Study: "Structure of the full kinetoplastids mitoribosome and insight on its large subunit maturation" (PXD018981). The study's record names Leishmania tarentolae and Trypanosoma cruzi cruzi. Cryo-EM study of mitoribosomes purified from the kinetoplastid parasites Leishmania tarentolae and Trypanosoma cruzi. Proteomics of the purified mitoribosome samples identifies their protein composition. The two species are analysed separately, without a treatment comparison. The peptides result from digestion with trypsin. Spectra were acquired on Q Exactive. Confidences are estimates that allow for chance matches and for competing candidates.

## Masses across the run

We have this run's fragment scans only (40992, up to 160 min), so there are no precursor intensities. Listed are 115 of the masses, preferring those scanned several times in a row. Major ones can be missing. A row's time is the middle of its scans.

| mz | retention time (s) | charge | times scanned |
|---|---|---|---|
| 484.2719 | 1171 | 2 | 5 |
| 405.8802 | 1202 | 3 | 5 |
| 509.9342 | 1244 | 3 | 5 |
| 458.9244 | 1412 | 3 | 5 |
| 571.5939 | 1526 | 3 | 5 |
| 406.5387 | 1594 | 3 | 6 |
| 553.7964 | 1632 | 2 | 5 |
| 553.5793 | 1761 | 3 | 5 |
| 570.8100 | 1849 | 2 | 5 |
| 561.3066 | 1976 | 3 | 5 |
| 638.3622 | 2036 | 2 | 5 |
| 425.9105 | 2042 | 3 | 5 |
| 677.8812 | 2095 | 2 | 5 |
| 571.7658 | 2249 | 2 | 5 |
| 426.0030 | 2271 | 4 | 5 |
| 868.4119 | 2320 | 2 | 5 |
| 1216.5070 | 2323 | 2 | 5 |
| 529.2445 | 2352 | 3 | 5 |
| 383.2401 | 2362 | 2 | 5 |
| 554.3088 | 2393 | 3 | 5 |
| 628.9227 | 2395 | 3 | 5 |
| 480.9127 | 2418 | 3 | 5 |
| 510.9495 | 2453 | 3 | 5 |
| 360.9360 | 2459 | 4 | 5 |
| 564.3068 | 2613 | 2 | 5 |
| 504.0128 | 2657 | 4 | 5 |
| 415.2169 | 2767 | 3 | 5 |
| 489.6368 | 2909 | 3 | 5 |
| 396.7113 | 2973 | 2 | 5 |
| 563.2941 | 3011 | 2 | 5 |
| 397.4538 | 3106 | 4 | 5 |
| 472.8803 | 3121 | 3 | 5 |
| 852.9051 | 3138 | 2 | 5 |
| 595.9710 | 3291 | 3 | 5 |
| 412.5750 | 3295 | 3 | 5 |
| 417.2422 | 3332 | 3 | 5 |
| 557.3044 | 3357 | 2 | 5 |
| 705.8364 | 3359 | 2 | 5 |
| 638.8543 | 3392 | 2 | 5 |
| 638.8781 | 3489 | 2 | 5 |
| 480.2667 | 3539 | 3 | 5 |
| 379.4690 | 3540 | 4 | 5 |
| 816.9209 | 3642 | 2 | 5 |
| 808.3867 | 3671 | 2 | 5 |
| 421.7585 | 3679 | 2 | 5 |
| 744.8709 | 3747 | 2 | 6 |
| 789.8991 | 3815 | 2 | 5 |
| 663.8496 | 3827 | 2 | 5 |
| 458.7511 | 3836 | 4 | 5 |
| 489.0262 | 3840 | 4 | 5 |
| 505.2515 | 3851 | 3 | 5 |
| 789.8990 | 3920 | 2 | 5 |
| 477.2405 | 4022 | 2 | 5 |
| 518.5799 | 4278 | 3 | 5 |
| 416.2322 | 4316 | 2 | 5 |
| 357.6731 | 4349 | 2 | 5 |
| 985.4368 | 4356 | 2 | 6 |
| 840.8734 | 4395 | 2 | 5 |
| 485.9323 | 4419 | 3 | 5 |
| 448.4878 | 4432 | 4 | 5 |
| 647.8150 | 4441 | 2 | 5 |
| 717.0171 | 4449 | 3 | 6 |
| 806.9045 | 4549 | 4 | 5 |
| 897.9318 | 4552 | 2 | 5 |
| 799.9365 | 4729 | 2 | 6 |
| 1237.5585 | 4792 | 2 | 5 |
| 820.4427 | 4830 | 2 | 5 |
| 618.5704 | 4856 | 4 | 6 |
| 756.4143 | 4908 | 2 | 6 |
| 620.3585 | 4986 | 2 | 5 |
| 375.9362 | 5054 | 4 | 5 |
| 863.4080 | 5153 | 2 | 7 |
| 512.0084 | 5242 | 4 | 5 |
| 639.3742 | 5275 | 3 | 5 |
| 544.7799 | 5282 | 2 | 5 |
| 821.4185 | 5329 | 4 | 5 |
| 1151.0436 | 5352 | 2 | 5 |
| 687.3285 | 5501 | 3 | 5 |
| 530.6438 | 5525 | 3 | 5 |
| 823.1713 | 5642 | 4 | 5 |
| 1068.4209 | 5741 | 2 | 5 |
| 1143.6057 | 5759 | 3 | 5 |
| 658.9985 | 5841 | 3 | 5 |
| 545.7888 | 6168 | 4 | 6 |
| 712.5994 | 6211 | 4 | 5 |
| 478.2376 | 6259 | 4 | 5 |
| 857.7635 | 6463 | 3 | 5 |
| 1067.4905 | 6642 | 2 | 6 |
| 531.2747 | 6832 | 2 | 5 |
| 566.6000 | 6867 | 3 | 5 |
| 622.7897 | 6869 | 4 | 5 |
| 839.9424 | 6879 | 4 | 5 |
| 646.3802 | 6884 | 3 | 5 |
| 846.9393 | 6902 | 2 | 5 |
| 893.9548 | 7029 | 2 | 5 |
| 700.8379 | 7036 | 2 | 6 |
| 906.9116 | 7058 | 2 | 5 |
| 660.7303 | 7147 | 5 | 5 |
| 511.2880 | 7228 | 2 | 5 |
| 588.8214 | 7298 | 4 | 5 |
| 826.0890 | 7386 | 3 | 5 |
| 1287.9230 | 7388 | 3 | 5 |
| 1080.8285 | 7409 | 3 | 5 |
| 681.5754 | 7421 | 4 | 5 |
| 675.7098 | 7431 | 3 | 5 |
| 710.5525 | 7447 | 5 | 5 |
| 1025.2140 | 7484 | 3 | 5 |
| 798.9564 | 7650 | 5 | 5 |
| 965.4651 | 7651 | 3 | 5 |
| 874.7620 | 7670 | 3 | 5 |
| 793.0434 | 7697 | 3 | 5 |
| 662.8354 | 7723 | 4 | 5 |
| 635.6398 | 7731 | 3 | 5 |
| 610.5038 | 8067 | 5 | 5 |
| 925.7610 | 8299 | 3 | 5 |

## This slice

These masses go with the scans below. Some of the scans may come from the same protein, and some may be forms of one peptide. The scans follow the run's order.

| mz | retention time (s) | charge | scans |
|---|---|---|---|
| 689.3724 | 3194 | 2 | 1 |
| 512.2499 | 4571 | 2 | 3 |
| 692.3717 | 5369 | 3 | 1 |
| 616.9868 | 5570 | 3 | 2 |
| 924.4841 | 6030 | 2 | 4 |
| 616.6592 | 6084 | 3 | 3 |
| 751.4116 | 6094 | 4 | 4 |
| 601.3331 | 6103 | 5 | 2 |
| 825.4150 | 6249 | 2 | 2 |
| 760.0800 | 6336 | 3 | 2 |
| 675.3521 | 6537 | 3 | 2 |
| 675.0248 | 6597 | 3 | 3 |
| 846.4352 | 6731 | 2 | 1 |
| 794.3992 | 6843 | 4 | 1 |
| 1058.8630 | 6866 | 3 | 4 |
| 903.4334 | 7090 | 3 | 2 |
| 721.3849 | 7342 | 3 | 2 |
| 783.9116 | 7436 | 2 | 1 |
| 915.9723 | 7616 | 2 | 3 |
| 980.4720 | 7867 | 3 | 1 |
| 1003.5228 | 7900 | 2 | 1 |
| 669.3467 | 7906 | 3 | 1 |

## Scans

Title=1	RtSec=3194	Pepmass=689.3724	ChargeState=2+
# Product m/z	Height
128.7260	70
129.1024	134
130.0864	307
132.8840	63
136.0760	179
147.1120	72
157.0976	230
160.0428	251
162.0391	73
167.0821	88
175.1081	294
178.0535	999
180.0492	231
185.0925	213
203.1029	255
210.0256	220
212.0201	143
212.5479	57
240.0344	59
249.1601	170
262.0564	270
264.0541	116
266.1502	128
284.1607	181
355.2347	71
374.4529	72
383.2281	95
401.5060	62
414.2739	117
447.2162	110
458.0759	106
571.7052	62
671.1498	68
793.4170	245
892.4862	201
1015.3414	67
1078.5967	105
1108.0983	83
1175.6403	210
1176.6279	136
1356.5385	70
Peptide call: TTPSVVAFKGNEK [very high]
Protein: Heat shock 70-related protein 1, mitochondrial, putative (LtaPh_3024981, A0A640KMB0)
Ions assigned:
147.1120 → y1 +K
447.2162 → y4 +GNE
793.4170 → y7 +AFK
892.4862 → y8 +V
1078.5967 → y10 +SV
1175.6403 → y11 +P
203.1029 → b2 +TT
129.1024 → y1-H2O
130.0864 → y1-NH3
185.0925 → b2-H2O
175.1081 → a2
266.1502 → PSV-H2O internal
284.1607 → PSV internal
383.2281 → PSVV internal

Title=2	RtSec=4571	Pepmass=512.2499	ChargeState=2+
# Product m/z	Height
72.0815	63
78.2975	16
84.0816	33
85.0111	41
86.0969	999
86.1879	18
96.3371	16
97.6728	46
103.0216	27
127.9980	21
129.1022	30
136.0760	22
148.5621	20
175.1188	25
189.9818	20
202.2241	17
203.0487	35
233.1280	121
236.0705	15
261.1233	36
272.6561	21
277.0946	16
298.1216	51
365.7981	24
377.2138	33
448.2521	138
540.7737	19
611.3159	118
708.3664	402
Peptide call: unidentified

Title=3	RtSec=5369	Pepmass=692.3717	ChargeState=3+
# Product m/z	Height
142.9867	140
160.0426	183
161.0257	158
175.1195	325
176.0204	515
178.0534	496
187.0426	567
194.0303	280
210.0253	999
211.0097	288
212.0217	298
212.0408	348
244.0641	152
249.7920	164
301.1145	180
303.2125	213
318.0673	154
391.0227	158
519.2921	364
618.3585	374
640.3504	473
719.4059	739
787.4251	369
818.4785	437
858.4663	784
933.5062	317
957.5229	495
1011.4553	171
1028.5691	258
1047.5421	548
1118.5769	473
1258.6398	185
Peptide call: ARQGNLFAVANDVTVSEKR [very high]
Protein: Ribosomal protein S8 (LtaPh_1808100, A0A640KDX6)
Ions assigned:
175.1195 → y1 +R
303.2125 → y2 +K
519.2921 → y4 +SE
618.3585 → y5 +V
719.4059 → y6 +T
818.4785 → y7 +V
933.5062 → y8 +D
1047.5421 → y9 +N
1118.5769 → y10 +A
640.3504 → b6
787.4251 → b7 +F
858.4663 → b8 +A
957.5229 → b9 +V
1028.5691 → b10 +A
301.1145 → AND internal

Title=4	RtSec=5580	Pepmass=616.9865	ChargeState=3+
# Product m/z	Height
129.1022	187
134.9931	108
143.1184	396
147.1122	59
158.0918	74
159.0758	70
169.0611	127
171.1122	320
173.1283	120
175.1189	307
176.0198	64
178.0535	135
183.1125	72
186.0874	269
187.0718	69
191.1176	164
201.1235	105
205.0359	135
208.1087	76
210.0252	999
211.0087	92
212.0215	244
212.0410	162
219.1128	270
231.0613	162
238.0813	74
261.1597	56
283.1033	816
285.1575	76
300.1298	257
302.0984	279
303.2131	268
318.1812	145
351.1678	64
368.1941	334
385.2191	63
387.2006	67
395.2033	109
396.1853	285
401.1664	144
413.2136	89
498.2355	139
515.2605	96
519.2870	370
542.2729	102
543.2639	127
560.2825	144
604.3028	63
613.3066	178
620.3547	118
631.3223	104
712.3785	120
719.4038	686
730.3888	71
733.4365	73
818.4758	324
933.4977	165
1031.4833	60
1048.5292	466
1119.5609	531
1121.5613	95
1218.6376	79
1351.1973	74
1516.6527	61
Against scan 3, the neutral mass is about 226.16 Da lighter. The peaks in common include scan 3's y1, y2, y4, y6, y7 and y8.
Peptide call: QGNLFAVAN[Deamidated]DVTVSEKR [very high]
Protein: Ribosomal protein S8 (LtaPh_1808100, A0A640KDX6)
Ions assigned:
175.1189 → y1 +R
303.2131 → y2 +K
519.2870 → y4 +SE
719.4038 → y6 +TV
818.4758 → y7 +V
933.4977 → y8 +D
1048.5292 → y9 +N[Deamidated]
1119.5609 → y10 +A
1218.6376 → y11 +V
186.0874 → b2 +QG
300.1298 → b3 +N
413.2136 → b4 +L
560.2825 → b5 +F
631.3223 → b6 +A
730.3888 → b7 +V
1031.4833 → b10 +AN[Deamidated]D
169.0611 → b2-NH3
283.1033 → b3-NH3
395.2033 → b4-H2O
396.1853 → b4-NH3
542.2729 → b5-H2O
543.2639 → b5-NH3
613.3066 → b6-H2O
712.3785 → b7-H2O
158.0918 → a2
385.2191 → a4
143.1184 → AV-CO internal
159.0758 → AN[Deamidated]-CO internal
171.1122 → AV internal
173.1283 → VT-CO internal
183.1125 → VT-H2O internal
187.0718 → AN[Deamidated] internal
191.1176 → FA-CO internal
201.1235 → VT internal
219.1128 → FA internal
231.0613 → N[Deamidated]D internal
261.1597 → LF internal
285.1575 → GNL internal
302.0984 → AN[Deamidated]D internal
318.1812 → FAV internal
401.1664 → VAN[Deamidated]D internal

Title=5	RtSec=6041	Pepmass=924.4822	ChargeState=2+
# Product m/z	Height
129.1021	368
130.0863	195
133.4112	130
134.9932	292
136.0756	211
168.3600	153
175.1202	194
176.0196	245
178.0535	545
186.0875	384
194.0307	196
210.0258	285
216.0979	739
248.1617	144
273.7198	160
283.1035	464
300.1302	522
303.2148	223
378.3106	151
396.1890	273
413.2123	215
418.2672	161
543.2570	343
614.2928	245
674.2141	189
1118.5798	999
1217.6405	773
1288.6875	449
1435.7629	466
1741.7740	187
Against scan 4, this peptide measures about 0.99 Da lighter. Shared peaks include that scan's b2, b3, b4, y1 and y2. Shifted by that mass: that scan's y10 to 1118.5798, y11 to 1217.6405.
Peptide call: QGNLFAVANDVTVSEKR [very high]
Protein: Ribosomal protein S8 (LtaPh_1808100, A0A640KDX6)
Ions assigned:
175.1202 → y1 +R
303.2148 → y2 +K
1118.5798 → y10
1217.6405 → y11 +V
1288.6875 → y12 +A
1435.7629 → y13 +F
186.0875 → b2 +QG
300.1302 → b3 +N
413.2123 → b4 +L
283.1035 → b3-NH3
396.1890 → b4-NH3
543.2570 → b5-NH3
614.2928 → b6-NH3

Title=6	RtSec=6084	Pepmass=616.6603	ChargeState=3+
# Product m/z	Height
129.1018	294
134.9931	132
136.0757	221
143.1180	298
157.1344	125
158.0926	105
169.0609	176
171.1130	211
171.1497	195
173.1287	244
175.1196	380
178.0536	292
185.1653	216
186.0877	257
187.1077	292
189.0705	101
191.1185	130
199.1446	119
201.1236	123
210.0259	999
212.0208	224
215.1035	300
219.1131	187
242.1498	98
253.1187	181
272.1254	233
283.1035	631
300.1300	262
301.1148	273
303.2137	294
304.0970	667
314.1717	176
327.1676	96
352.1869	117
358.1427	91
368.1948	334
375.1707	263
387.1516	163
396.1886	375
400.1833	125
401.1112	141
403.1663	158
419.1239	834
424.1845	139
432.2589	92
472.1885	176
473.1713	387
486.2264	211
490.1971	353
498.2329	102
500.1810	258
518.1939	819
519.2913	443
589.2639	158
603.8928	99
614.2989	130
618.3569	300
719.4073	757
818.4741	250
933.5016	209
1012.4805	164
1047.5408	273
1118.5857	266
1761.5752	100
The same neutral mass as scan 5, in a different charge state. Recurring here: that scan's b2, b3, y1, y2 and y10.
Peptide call: QGNLFAVANDVTVSEKR [very high]
Protein: Ribosomal protein S8 (LtaPh_1808100, A0A640KDX6)
Ions assigned:
175.1196 → y1 +R
303.2137 → y2 +K
432.2589 → y3 +E
519.2913 → y4 +S
618.3569 → y5 +V
719.4073 → y6 +T
818.4741 → y7 +V
933.5016 → y8 +D
1047.5408 → y9 +N
1118.5857 → y10 +A
186.0877 → b2 +QG
300.1300 → b3 +N
169.0609 → b2-NH3
283.1035 → b3-NH3
396.1886 → b4-NH3
614.2989 → b6-NH3
1012.4805 → b10-H2O
158.0926 → a2
242.1498 → AVA internal
301.1148 → AND internal
400.1833 → VAND internal

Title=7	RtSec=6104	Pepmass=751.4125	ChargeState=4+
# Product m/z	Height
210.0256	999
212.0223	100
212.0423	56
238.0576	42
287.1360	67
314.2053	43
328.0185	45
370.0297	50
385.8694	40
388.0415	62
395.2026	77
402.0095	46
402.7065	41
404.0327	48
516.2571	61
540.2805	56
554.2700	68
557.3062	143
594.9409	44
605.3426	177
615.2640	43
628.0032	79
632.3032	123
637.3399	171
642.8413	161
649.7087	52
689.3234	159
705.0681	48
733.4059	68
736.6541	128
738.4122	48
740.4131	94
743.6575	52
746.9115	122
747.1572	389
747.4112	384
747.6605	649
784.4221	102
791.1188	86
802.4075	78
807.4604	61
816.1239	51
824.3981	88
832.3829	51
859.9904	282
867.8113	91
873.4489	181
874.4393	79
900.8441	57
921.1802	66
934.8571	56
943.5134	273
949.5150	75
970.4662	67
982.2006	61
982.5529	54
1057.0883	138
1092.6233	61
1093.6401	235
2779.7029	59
Peptide call: RSSTAEGIAPSARPFPQRPLVNLPGVER [high]
Protein: Ribosomal protein S8 (LtaPh_1808100, A0A640KDX6)
Ions assigned:
557.3062 → y5
1093.6401 → y10
859.9904 → y15^2
791.1188 → y22^3
949.5150 → y27^3
632.3032 → b6
689.3234 → b7 +G
802.4075 → b8 +I
873.4489 → b9 +A
642.8413 → b13^2
637.3399 → b18^3
740.4131 → b21^3 +PLV
816.1239 → b23^3 +NL
943.5134 → b27^3
287.1360 → y2-NH3
540.2805 → y5-NH3
1057.0883 → y19-NH3^2
746.9115 → prec-H2O^4
747.1572 → prec-NH3^4
747.4112 → prec-NH3^4 M+1
747.6605 → prec-NH3^4 M+2

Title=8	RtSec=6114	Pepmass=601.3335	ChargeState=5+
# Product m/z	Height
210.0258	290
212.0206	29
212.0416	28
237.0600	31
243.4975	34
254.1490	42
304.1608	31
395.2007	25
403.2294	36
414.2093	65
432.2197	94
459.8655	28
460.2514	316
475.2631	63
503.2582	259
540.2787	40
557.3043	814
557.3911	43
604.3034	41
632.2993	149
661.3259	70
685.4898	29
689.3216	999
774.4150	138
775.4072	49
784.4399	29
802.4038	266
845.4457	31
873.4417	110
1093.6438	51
Same neutral mass as scan 7, at another charge and at about the same time. The peaks in common include that scan's b6, b7, b8, b9, y5 and y10.
Peptide call: RSSTAEGIAPSARPFPQRPLVNLPGVER [high]
Protein: Ribosomal protein S8 (LtaPh_1808100, A0A640KDX6)
Ions assigned:
304.1608 → y2 +ER
403.2294 → y3 +V
460.2514 → y4 +G
557.3043 → y5 +P
1093.6438 → y10
432.2197 → b4
503.2582 → b5 +A
632.2993 → b6 +E
689.3216 → b7 +G
802.4038 → b8 +I
873.4417 → b9 +A
540.2787 → y5-NH3
414.2093 → b4-H2O
475.2631 → a5
604.3034 → a6
661.3259 → a7
774.4150 → a8
845.4457 → a9
254.1490 → PGV internal

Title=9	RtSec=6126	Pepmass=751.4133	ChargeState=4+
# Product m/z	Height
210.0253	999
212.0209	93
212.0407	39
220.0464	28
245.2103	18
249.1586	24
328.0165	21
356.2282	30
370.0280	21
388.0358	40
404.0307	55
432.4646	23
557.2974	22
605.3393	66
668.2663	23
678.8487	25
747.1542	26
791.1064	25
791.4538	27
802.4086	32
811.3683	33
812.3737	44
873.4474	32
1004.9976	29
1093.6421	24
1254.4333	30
Same precursor as scan 7 and at about the same time. The peaks in common include that scan's b8, b9 and y10.
Peptide call: RSSTAEGIAPSARPFPQRPLVNLPGVER [low]
Protein: Ribosomal protein S8 (LtaPh_1808100, A0A640KDX6), if the peptide is right
Ions assigned:
1093.6421 → y10
802.4086 → b8
873.4474 → b9 +A
747.1542 → prec-NH3^4

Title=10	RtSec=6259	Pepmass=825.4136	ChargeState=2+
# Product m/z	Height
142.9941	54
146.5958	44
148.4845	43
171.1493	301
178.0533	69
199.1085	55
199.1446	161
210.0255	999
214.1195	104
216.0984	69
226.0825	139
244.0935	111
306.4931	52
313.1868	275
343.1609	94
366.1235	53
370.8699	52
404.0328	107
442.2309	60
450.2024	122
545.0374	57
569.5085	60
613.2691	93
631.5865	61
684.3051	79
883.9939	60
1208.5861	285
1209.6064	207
Peptide call: VVNEPTAAALAYGMDK [high]
Protein: Heat shock 70-related protein 1, mitochondrial, putative (LtaPh_3024981, A0A640KMB0)
Ions assigned:
450.2024 → y4
613.2691 → y5 +Y
684.3051 → y6 +A
199.1446 → b2 +VV
313.1868 → b3 +N
442.2309 → b4 +E
171.1493 → a2
214.1195 → AAA internal
343.1609 → VNE internal

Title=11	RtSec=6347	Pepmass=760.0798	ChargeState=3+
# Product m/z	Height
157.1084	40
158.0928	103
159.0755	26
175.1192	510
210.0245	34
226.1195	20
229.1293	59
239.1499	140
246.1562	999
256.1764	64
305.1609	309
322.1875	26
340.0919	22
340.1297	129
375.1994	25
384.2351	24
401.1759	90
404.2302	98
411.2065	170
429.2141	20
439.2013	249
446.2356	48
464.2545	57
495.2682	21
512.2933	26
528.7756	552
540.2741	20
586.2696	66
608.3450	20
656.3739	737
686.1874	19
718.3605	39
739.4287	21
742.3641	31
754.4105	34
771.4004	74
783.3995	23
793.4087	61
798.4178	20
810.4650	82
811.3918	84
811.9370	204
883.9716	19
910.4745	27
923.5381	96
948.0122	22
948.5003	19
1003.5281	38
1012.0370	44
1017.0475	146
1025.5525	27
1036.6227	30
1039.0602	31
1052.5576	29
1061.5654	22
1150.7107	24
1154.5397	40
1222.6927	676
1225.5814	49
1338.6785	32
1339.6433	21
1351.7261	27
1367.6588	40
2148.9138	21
Peptide call: VRQQLNALLADERDPLAEAR [very high]
Protein: Ribosomal protein S8 (LtaPh_1808100, A0A640KDX6)
Ions assigned:
175.1192 → y1 +R
246.1562 → y2 +A
375.1994 → y3 +E
446.2356 → y4 +A
656.3739 → y6 +PL
771.4004 → y7 +D
464.2545 → y8^2 +R
528.7756 → y9^2 +E
883.9716 → y16^2
948.0122 → y17^2 +Q
1012.0370 → y18^2 +Q
256.1764 → b2 +VR
384.2351 → b3 +Q
512.2933 → b4 +Q
739.4287 → b6 +LN
810.4650 → b7 +A
923.5381 → b8 +L
1036.6227 → b9 +L
1222.6927 → b11 +AD
1351.7261 → b12 +E
754.4105 → b13^2 +R
811.9370 → b14^2 +D
1017.0475 → b18^2
1052.5576 → b19^2 +A
157.1084 → y1-H2O
158.0928 → y1-NH3
229.1293 → y2-NH3
429.2141 → y4-NH3
910.4745 → y8-NH3
1154.5397 → y10-NH3
1225.5814 → y11-NH3
1338.6785 → y12-NH3
1003.5281 → y18-NH3^2
239.1499 → b2-NH3
495.2682 → b4-NH3
608.3450 → b5-NH3
401.1759 → DER internal

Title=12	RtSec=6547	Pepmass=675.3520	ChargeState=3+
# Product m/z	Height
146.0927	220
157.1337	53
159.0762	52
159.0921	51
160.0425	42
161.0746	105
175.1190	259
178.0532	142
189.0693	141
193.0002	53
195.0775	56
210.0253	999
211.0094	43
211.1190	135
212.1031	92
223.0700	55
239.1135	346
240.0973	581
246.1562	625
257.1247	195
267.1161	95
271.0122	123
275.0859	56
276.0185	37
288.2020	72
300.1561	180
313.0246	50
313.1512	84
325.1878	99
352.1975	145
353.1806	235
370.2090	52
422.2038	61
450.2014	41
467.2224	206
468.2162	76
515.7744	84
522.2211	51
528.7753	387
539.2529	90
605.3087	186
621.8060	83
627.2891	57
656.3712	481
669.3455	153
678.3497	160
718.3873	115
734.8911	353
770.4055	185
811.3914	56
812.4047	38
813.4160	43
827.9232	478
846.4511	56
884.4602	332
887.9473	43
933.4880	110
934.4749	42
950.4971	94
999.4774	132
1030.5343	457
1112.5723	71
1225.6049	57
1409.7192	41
Compared with scan 11, the neutral mass is about 254.18 Da lighter. Recurring here: that scan's y1, y2, y6 and y9^2.
Peptide call: QQLN[Deamidated]ALLADERDPLAEAR [very high]
Protein: Ribosomal protein S8 (LtaPh_1808100, A0A640KDX6)
Ions assigned:
175.1190 → y1 +R
246.1562 → y2 +A
656.3712 → y6
528.7753 → y9^2 +ERD
621.8060 → y11^2 +AD
678.3497 → y12^2 +L
734.8911 → y13^2 +L
770.4055 → y14^2 +A
827.9232 → y15^2 +N[Deamidated]
884.4602 → y16^2 +L
257.1247 → b2 +QQ
370.2090 → b3 +L
239.1135 → b2-H2O
240.0973 → b2-NH3
352.1975 → b3-H2O
353.1806 → b3-NH3
467.2224 → b4-H2O
950.4971 → b9-H2O
300.1561 → LN[Deamidated]A internal

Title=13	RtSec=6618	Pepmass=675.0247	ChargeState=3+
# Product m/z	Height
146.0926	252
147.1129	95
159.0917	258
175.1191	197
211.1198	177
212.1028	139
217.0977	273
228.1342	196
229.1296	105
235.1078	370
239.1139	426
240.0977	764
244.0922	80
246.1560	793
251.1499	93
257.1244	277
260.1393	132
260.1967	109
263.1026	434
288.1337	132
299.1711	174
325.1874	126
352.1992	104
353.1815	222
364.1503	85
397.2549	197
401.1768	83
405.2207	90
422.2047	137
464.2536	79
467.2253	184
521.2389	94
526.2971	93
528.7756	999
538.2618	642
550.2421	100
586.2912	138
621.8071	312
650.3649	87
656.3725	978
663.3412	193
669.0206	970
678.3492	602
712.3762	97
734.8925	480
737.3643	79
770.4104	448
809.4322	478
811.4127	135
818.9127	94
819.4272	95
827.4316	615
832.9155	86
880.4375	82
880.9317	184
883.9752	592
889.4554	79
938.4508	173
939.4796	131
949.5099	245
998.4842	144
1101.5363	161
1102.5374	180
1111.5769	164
Against scan 12, this peptide measures about 0.98 Da lighter. The peaks in common include scan 12's y1, y2, y6, y9^2, y11^2, y12^2, y13^2 and y14^2. Moved by the same mass, divided by the ion's charge: that scan's y15^2 to 827.4316, y16^2 to 883.9752.
Peptide call: QQLNALLADERDPLAEAR [very high]
Protein: Ribosomal protein S8 (LtaPh_1808100, A0A640KDX6)
Ions assigned:
175.1191 → y1 +R
246.1560 → y2 +A
656.3725 → y6
464.2536 → y8^2 +RD
528.7756 → y9^2 +E
586.2912 → y10^2 +D
621.8071 → y11^2 +A
678.3492 → y12^2 +L
734.8925 → y13^2 +L
770.4104 → y14^2 +A
827.4316 → y15^2 +N
883.9752 → y16^2 +L
257.1244 → b2 +QQ
889.4554 → b16^2
818.9127 → y15-NH3^2
239.1139 → b2-H2O
240.0977 → b2-NH3
352.1992 → b3-H2O
353.1815 → b3-NH3
467.2253 → b4-NH3
538.2618 → b5-NH3
650.3649 → b6-H2O
949.5099 → b9-H2O
229.1296 → a2
669.0206 → prec-H2O^3
228.1342 → LN internal
299.1711 → LNA internal
401.1768 → DER internal
Likely also present: FDTWNEKYEPWEHLK (3+), giving y1 147.1129, y2 260.1967, b2 263.1026, b3 364.1503, y3 397.2549, y4 526.2971, y5 712.3762, y6 809.4322, y8 1101.5363

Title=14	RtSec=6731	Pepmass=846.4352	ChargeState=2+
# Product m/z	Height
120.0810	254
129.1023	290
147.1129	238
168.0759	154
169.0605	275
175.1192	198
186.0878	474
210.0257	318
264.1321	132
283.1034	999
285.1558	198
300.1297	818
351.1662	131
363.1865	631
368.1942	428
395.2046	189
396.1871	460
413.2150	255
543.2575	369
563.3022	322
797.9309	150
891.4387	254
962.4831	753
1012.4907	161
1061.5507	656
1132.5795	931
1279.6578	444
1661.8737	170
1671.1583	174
Compared with scan 5, this peptide measures about 156.09 Da lighter. The peaks in common include that scan's b2, b3 and b4. Shifted by that mass: that scan's y10 to 962.4831 (y9 here), y11 to 1061.5507 (y10 here), y12 to 1132.5795 (y11 here), y13 to 1279.6578 (y12 here).
Peptide call: QGNLFAVANDVTVSEK [very high]
Protein: Ribosomal protein S8 (LtaPh_1808100, A0A640KDX6)
Ions assigned:
147.1129 → y1 +K
363.1865 → y3 +SE
563.3022 → y5 +TV
891.4387 → y8 +NDV
962.4831 → y9 +A
1061.5507 → y10 +V
1132.5795 → y11 +A
1279.6578 → y12 +F
186.0878 → b2 +QG
300.1297 → b3 +N
413.2150 → b4 +L
129.1023 → y1-H2O
168.0759 → b2-H2O
169.0605 → b2-NH3
283.1034 → b3-NH3
395.2046 → b4-H2O
396.1871 → b4-NH3
543.2575 → b5-NH3
1012.4907 → b10-H2O
285.1558 → GNL internal
120.0810 → immonium F

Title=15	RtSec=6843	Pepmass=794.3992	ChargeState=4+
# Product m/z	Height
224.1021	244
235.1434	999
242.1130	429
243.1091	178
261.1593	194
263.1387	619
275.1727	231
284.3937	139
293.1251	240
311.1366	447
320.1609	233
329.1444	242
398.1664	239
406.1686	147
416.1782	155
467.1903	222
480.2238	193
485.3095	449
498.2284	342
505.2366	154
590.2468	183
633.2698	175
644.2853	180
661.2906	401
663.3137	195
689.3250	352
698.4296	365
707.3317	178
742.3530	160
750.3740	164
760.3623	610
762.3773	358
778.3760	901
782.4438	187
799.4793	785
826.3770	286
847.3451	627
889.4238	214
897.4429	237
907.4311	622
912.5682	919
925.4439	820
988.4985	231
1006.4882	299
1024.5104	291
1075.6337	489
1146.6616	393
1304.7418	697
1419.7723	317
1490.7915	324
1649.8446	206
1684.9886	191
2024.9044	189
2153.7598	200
Peptide call: VYGGGATTAFVPGSSSSSAADGTAYLTGRPIGAK [very high]
Protein: Ribosomal protein S8 (LtaPh_1808100, A0A640KDX6)
Ions assigned:
275.1727 → y3 +GAK
485.3095 → y5 +PI
698.4296 → y7 +GR
799.4793 → y8 +T
912.5682 → y9 +L
1075.6337 → y10 +Y
1146.6616 → y11 +A
1304.7418 → y13 +GT
1419.7723 → y14 +D
1490.7915 → y15 +A
263.1387 → b2 +VY
320.1609 → b3 +G
505.2366 → b6 +GGA
707.3317 → b8 +TT
778.3760 → b9 +A
925.4439 → b10 +F
1024.5104 → b11 +V
782.4438 → y8-NH3
689.3250 → b8-H2O
760.3623 → b9-H2O
907.4311 → b10-H2O
1006.4882 → b11-H2O
235.1434 → a2
750.3740 → a9
897.4429 → a10
224.1021 → PGS-H2O internal
242.1130 → PGS internal
243.1091 → GGGA internal
329.1444 → PGSS internal
416.1782 → PGSSS internal

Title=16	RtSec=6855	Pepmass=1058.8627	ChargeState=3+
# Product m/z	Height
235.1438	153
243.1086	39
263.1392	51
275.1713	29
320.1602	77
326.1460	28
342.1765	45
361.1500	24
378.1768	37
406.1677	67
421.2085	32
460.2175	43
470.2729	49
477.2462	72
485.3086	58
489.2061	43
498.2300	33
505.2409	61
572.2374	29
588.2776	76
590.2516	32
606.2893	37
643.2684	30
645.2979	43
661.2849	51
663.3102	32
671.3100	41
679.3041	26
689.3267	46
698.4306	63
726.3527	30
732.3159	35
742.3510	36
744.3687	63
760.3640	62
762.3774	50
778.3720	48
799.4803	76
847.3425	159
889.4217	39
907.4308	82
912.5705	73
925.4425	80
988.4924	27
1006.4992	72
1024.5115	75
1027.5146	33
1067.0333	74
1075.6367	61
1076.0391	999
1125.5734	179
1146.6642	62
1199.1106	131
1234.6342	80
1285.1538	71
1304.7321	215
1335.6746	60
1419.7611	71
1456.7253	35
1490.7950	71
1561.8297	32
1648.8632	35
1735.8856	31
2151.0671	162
The same neutral mass as scan 15, at another charge and at about the same time. The peaks in common include scan 15's y7, y8, y9, y10, y11, y13, y14 and y15.
Peptide call: VYGGGATTAFVPGSSSSSAADGTAYLTGRPIGAK [very high]
Protein: Ribosomal protein S8 (LtaPh_1808100, A0A640KDX6)
Ions assigned:
275.1713 → y3 +GAK
485.3086 → y5 +PI
698.4306 → y7 +GR
799.4803 → y8 +T
912.5705 → y9 +L
1075.6367 → y10 +Y
1146.6642 → y11 +A
1304.7321 → y13 +GT
1419.7611 → y14 +D
1490.7950 → y15 +A
1561.8297 → y16 +A
1648.8632 → y17 +S
1735.8856 → y18 +S
1027.5146 → y22^2
2151.0671 → y23 +P
1076.0391 → y23^2
1125.5734 → y24^2 +V
1199.1106 → y25^2 +F
1234.6342 → y26^2 +A
1285.1538 → y27^2 +T
1335.6746 → y28^2 +T
1456.7253 → y32^2
263.1392 → b2 +VY
320.1602 → b3 +G
505.2409 → b6 +GGA
606.2893 → b7 +T
778.3720 → b9 +TA
925.4425 → b10 +F
1024.5115 → b11 +V
1067.0333 → y23-H2O^2
588.2776 → b7-H2O
689.3267 → b8-H2O
760.3640 → b9-H2O
907.4308 → b10-H2O
1006.4992 → b11-H2O
235.1438 → a2
477.2462 → a6
243.1086 → GGGA internal
421.2085 → TTAF internal

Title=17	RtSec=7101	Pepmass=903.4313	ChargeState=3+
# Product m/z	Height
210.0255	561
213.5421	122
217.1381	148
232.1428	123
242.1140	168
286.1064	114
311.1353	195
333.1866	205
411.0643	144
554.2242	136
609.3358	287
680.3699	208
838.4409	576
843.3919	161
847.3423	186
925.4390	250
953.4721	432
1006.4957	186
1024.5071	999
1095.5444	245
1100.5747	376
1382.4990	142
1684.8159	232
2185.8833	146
Compared with scan 16, the neutral mass is about 466.29 Da lighter. Shared peaks include scan 16's b10 and b11. Shifted by that mass: that scan's y7 to 232.1428 (y2 here), y8 to 333.1866 (y3 here), y10 to 609.3358 (y5 here), y11 to 680.3699 (y6 here), y13 to 838.4409 (y8 here).
Peptide call: VYGGGATTAFVPGSSSSSAADGTAYLTGR [high]
Protein: Ribosomal protein S8 (LtaPh_1808100, A0A640KDX6)
Ions assigned:
232.1428 → y2 +GR
333.1866 → y3 +T
609.3358 → y5 +YL
680.3699 → y6 +A
838.4409 → y8 +GT
953.4721 → y9 +D
1095.5444 → y11 +AA
925.4390 → b10
1024.5071 → b11 +V
1006.4957 → b11-H2O
242.1140 → PGS internal

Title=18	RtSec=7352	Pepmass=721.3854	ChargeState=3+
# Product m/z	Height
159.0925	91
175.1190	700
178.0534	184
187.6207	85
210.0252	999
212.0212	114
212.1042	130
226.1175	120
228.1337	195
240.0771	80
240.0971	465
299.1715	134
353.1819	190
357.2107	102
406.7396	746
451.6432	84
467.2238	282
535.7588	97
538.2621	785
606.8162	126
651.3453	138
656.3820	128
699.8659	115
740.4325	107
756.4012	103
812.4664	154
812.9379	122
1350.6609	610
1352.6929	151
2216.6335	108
Peptide call: [Gln->pyro-Glu]-QQLNALLADERDPLAEARR [very high]
Protein: Ribosomal protein S8 (LtaPh_1808100, A0A640KDX6)
Ions assigned:
175.1190 → y1 +R
812.4664 → y7
406.7396 → y7^2
606.8162 → y10^2 +ERD
699.8659 → y12^2 +AD
756.4012 → y13^2 +L
812.9379 → y14^2 +L
240.0971 → b2 +[Gln->pyro-Glu]-QQ
353.1819 → b3 +L
467.2238 → b4 +N
538.2621 → b5 +A
651.3453 → b6 +L
1350.6609 → b12
212.1042 → a2
228.1337 → LN internal
299.1715 → LNA internal

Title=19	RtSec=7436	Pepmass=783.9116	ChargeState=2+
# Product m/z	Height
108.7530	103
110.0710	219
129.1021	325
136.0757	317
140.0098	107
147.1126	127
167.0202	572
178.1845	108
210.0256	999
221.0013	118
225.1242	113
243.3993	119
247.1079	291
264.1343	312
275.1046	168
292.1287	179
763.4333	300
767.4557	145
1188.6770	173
Peptide call: QYSPSQIGAFVLEK [high]
Protein: Heat shock 70-related protein 1, mitochondrial, putative (LtaPh_3024981, A0A640KMB0)
Ions assigned:
147.1126 → y1 +K
763.4333 → y7
1188.6770 → y11
292.1287 → b2 +QY
129.1021 → y1-H2O
275.1046 → b2-NH3
264.1343 → a2
136.0757 → immonium Y

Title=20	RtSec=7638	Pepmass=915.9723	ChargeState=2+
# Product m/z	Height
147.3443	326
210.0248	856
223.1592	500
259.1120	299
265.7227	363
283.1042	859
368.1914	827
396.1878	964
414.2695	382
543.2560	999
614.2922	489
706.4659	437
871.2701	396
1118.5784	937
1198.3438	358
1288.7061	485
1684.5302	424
Against scan 5, this peptide measures about 17.02 Da lighter. Recurring here: that scan's y10. Moved by the same mass: that scan's b3 to 283.1042, b4 to 396.1878.
Peptide call: [Gln->pyro-Glu]-QGNLFAVANDVTVSEKR [high]
Protein: Ribosomal protein S8 (LtaPh_1808100, A0A640KDX6)
Ions assigned:
1118.5784 → y10
283.1042 → b3 +[Gln->pyro-Glu]-QGN
396.1878 → b4 +L
543.2560 → b5 +F
614.2922 → b6 +A
368.1914 → a4

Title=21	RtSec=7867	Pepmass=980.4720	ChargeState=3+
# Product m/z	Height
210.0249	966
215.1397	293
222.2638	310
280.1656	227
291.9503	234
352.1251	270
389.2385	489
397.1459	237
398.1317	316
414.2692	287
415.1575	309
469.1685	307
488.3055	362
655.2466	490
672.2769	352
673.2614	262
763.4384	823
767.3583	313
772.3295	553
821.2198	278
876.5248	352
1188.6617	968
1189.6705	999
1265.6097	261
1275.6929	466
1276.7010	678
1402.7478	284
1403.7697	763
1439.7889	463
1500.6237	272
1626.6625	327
Peptide call: AGNGDAWVQDGN[Deamidated]GKQYSPSQIGAFVLEK as its M+2 isotope [moderate]; or AGN[Deamidated]GDAWVQDGNGKQYSPSQIGAFVLEK as its M+2 isotope [very low]
Protein: Heat shock 70-related protein 1, mitochondrial, putative (LtaPh_3024981, A0A640KMB0), if the peptide is right
Ions assigned, assuming the first:
389.2385 → y3 +LEK
488.3055 → y4 +V
763.4384 → y7 +GAF
876.5248 → y8 +I
1188.6617 → y11 +PSQ
1275.6929 → y12 +S
415.1575 → b5
672.2769 → b7 +AW
397.1459 → b5-H2O
398.1317 → b5-NH3
469.1685 → b6-NH3
655.2466 → b7-NH3
1189.6705 → y11 M+1
1276.7010 → y12 M+1

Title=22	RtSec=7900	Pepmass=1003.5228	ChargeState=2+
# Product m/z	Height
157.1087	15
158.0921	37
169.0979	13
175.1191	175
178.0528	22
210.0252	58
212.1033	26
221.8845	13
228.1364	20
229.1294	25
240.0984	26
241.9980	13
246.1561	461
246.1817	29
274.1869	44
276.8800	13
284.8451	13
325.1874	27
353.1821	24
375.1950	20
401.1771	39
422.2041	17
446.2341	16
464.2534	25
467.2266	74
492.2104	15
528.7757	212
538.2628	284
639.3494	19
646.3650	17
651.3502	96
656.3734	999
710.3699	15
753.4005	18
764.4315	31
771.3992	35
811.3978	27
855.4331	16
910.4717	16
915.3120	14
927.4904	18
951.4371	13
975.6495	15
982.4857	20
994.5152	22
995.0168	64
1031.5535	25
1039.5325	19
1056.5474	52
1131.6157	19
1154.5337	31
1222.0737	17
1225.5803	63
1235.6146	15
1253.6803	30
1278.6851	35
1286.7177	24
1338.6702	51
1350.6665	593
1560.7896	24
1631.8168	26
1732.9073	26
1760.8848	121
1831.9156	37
Relative to scan 13, the neutral mass is about 17.02 Da lighter. Shared peaks include that scan's y1, y2, y6 and y9^2. Moved by the same mass: that scan's b2 to 240.0984.
Peptide call: [Gln->pyro-Glu]-QQLNALLADERDPLAEAR [very high]
Protein: Ribosomal protein S8 (LtaPh_1808100, A0A640KDX6)
Ions assigned:
175.1191 → y1 +R
246.1561 → y2 +A
375.1950 → y3 +E
446.2341 → y4 +A
656.3734 → y6 +PL
771.3992 → y7 +D
1056.5474 → y9 +ER
528.7757 → y9^2
240.0984 → b2 +[Gln->pyro-Glu]-QQ
353.1821 → b3 +L
467.2266 → b4 +N
538.2628 → b5 +A
651.3502 → b6 +L
764.4315 → b7 +L
1350.6665 → b12
1560.7896 → b14 +PL
1760.8848 → b16 +AE
1831.9156 → b17 +A
157.1087 → y1-H2O
158.0921 → y1-NH3
229.1294 → y2-NH3
639.3494 → y6-NH3
910.4717 → y8-NH3
1154.5337 → y10-NH3
1225.5803 → y11-NH3
1338.6702 → y12-NH3
212.1033 → a2
325.1874 → a3
994.5152 → prec-H2O^2
995.0168 → prec-NH3^2
228.1364 → LN internal
401.1771 → DER internal

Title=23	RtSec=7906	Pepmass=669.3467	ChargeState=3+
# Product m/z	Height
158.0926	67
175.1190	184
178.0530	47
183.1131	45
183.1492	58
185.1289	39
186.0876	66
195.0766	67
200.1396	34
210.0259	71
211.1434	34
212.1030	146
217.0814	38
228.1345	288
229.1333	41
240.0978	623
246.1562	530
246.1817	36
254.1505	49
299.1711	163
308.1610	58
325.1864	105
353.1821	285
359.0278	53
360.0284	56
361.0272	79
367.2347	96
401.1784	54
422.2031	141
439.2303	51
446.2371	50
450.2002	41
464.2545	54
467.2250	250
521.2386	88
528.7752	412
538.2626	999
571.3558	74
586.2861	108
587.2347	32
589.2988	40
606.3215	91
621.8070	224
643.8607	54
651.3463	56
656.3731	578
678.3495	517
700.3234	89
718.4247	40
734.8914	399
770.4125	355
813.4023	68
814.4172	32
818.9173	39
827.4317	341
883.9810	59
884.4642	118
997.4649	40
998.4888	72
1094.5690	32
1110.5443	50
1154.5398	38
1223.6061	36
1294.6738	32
The same neutral mass as scan 22, in a different charge state and at about the same time. Recurring here: that scan's b4, b5, b6, y1, y2, y4, y6 and y9^2.
Peptide call: [Gln->pyro-Glu]-QQLNALLADERDPLAEAR [very high]
Protein: Ribosomal protein S8 (LtaPh_1808100, A0A640KDX6)
Ions assigned:
175.1190 → y1 +R
246.1562 → y2 +A
446.2371 → y4 +AE
656.3731 → y6 +PL
464.2545 → y8^2 +RD
528.7752 → y9^2 +E
586.2861 → y10^2 +D
621.8070 → y11^2 +A
678.3495 → y12^2 +L
734.8914 → y13^2 +L
770.4125 → y14^2 +A
827.4317 → y15^2 +N
883.9810 → y16^2 +L
240.0978 → b2 +[Gln->pyro-Glu]-QQ
353.1821 → b3 +L
467.2250 → b4 +N
538.2626 → b5 +A
651.3463 → b6 +L
158.0926 → y1-NH3
1154.5398 → y10-NH3
818.9173 → y15-NH3^2
450.2002 → b4-NH3
521.2386 → b5-NH3
212.1030 → a2
325.1864 → a3
439.2303 → a4
183.1492 → PL-CO internal
185.1289 → AL internal
186.0876 → NA internal
200.1396 → LN-CO internal
211.1434 → PL internal
228.1345 → LN internal
299.1711 → LNA internal
401.1784 → DER internal

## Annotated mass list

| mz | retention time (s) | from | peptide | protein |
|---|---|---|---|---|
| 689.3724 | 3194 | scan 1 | TTPSVVAFKGNEK | Heat shock 70-related protein 1, mitochondrial, putative (A0A640KMB0) |
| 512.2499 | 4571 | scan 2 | unknown | - |
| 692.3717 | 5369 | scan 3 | ARQGNLFAVANDVTVSEKR | Ribosomal protein S8 (A0A640KDX6) |
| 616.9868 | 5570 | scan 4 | QGNLFAVAN[Deamidated]DVTVSEKR | Ribosomal protein S8 (A0A640KDX6) |
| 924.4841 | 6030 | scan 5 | QGNLFAVANDVTVSEKR | Ribosomal protein S8 (A0A640KDX6) |
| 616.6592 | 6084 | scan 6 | QGNLFAVANDVTVSEKR | Ribosomal protein S8 (A0A640KDX6) |
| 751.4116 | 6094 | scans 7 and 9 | RSSTAEGIAPSARPFPQRPLVNLPGVER | Ribosomal protein S8 (A0A640KDX6) |
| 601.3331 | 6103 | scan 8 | RSSTAEGIAPSARPFPQRPLVNLPGVER | Ribosomal protein S8 (A0A640KDX6) |
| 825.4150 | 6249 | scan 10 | VVNEPTAAALAYGMDK | Heat shock 70-related protein 1, mitochondrial, putative (A0A640KMB0) |
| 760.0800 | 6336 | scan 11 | VRQQLNALLADERDPLAEAR | Ribosomal protein S8 (A0A640KDX6) |
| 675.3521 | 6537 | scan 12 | QQLN[Deamidated]ALLADERDPLAEAR | Ribosomal protein S8 (A0A640KDX6) |
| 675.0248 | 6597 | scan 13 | QQLNALLADERDPLAEAR | Ribosomal protein S8 (A0A640KDX6) |
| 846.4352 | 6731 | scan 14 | QGNLFAVANDVTVSEK | Ribosomal protein S8 (A0A640KDX6) |
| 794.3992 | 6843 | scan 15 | VYGGGATTAFVPGSSSSSAADGTAYLTGRPIGAK | Ribosomal protein S8 (A0A640KDX6) |
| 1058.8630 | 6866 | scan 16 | VYGGGATTAFVPGSSSSSAADGTAYLTGRPIGAK | Ribosomal protein S8 (A0A640KDX6) |
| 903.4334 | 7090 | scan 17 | VYGGGATTAFVPGSSSSSAADGTAYLTGR | Ribosomal protein S8 (A0A640KDX6) |
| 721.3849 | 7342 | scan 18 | [Gln->pyro-Glu]-QQLNALLADERDPLAEARR | Ribosomal protein S8 (A0A640KDX6) |
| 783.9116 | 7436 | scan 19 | QYSPSQIGAFVLEK | Heat shock 70-related protein 1, mitochondrial, putative (A0A640KMB0) |
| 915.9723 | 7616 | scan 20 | [Gln->pyro-Glu]-QGNLFAVANDVTVSEKR | Ribosomal protein S8 (A0A640KDX6) |
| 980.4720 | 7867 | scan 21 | AGNGDAWVQDGN[Deamidated]GKQYSPSQIGAFVLEK as its M+2 isotope (uncertain) | Heat shock 70-related protein 1, mitochondrial, putative (A0A640KMB0), if the peptide is right |
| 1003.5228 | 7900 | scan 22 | [Gln->pyro-Glu]-QQLNALLADERDPLAEAR | Ribosomal protein S8 (A0A640KDX6) |
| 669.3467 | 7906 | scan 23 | [Gln->pyro-Glu]-QQLNALLADERDPLAEAR | Ribosomal protein S8 (A0A640KDX6) |

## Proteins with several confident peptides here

- Scans 1, 10 and 19: 3 peptides of Heat shock 70-related protein 1, mitochondrial, putative (LtaPh_3024981, A0A640KMB0). These scans cover residues 60-72, 134-147 and 193-208 of its 660 residues. Scan 21 may belong here too.
- Scans 3, 4, 5, 6, 7, 8, 11, 12, 13, 14, 15, 16, 17, 18, 20, 22 and 23: 9 peptides of Ribosomal protein S8 (LtaPh_1808100, A0A640KDX6). These scans cover residues 12-45 and 52-119 of its 305 residues. Scan 9 may belong here too.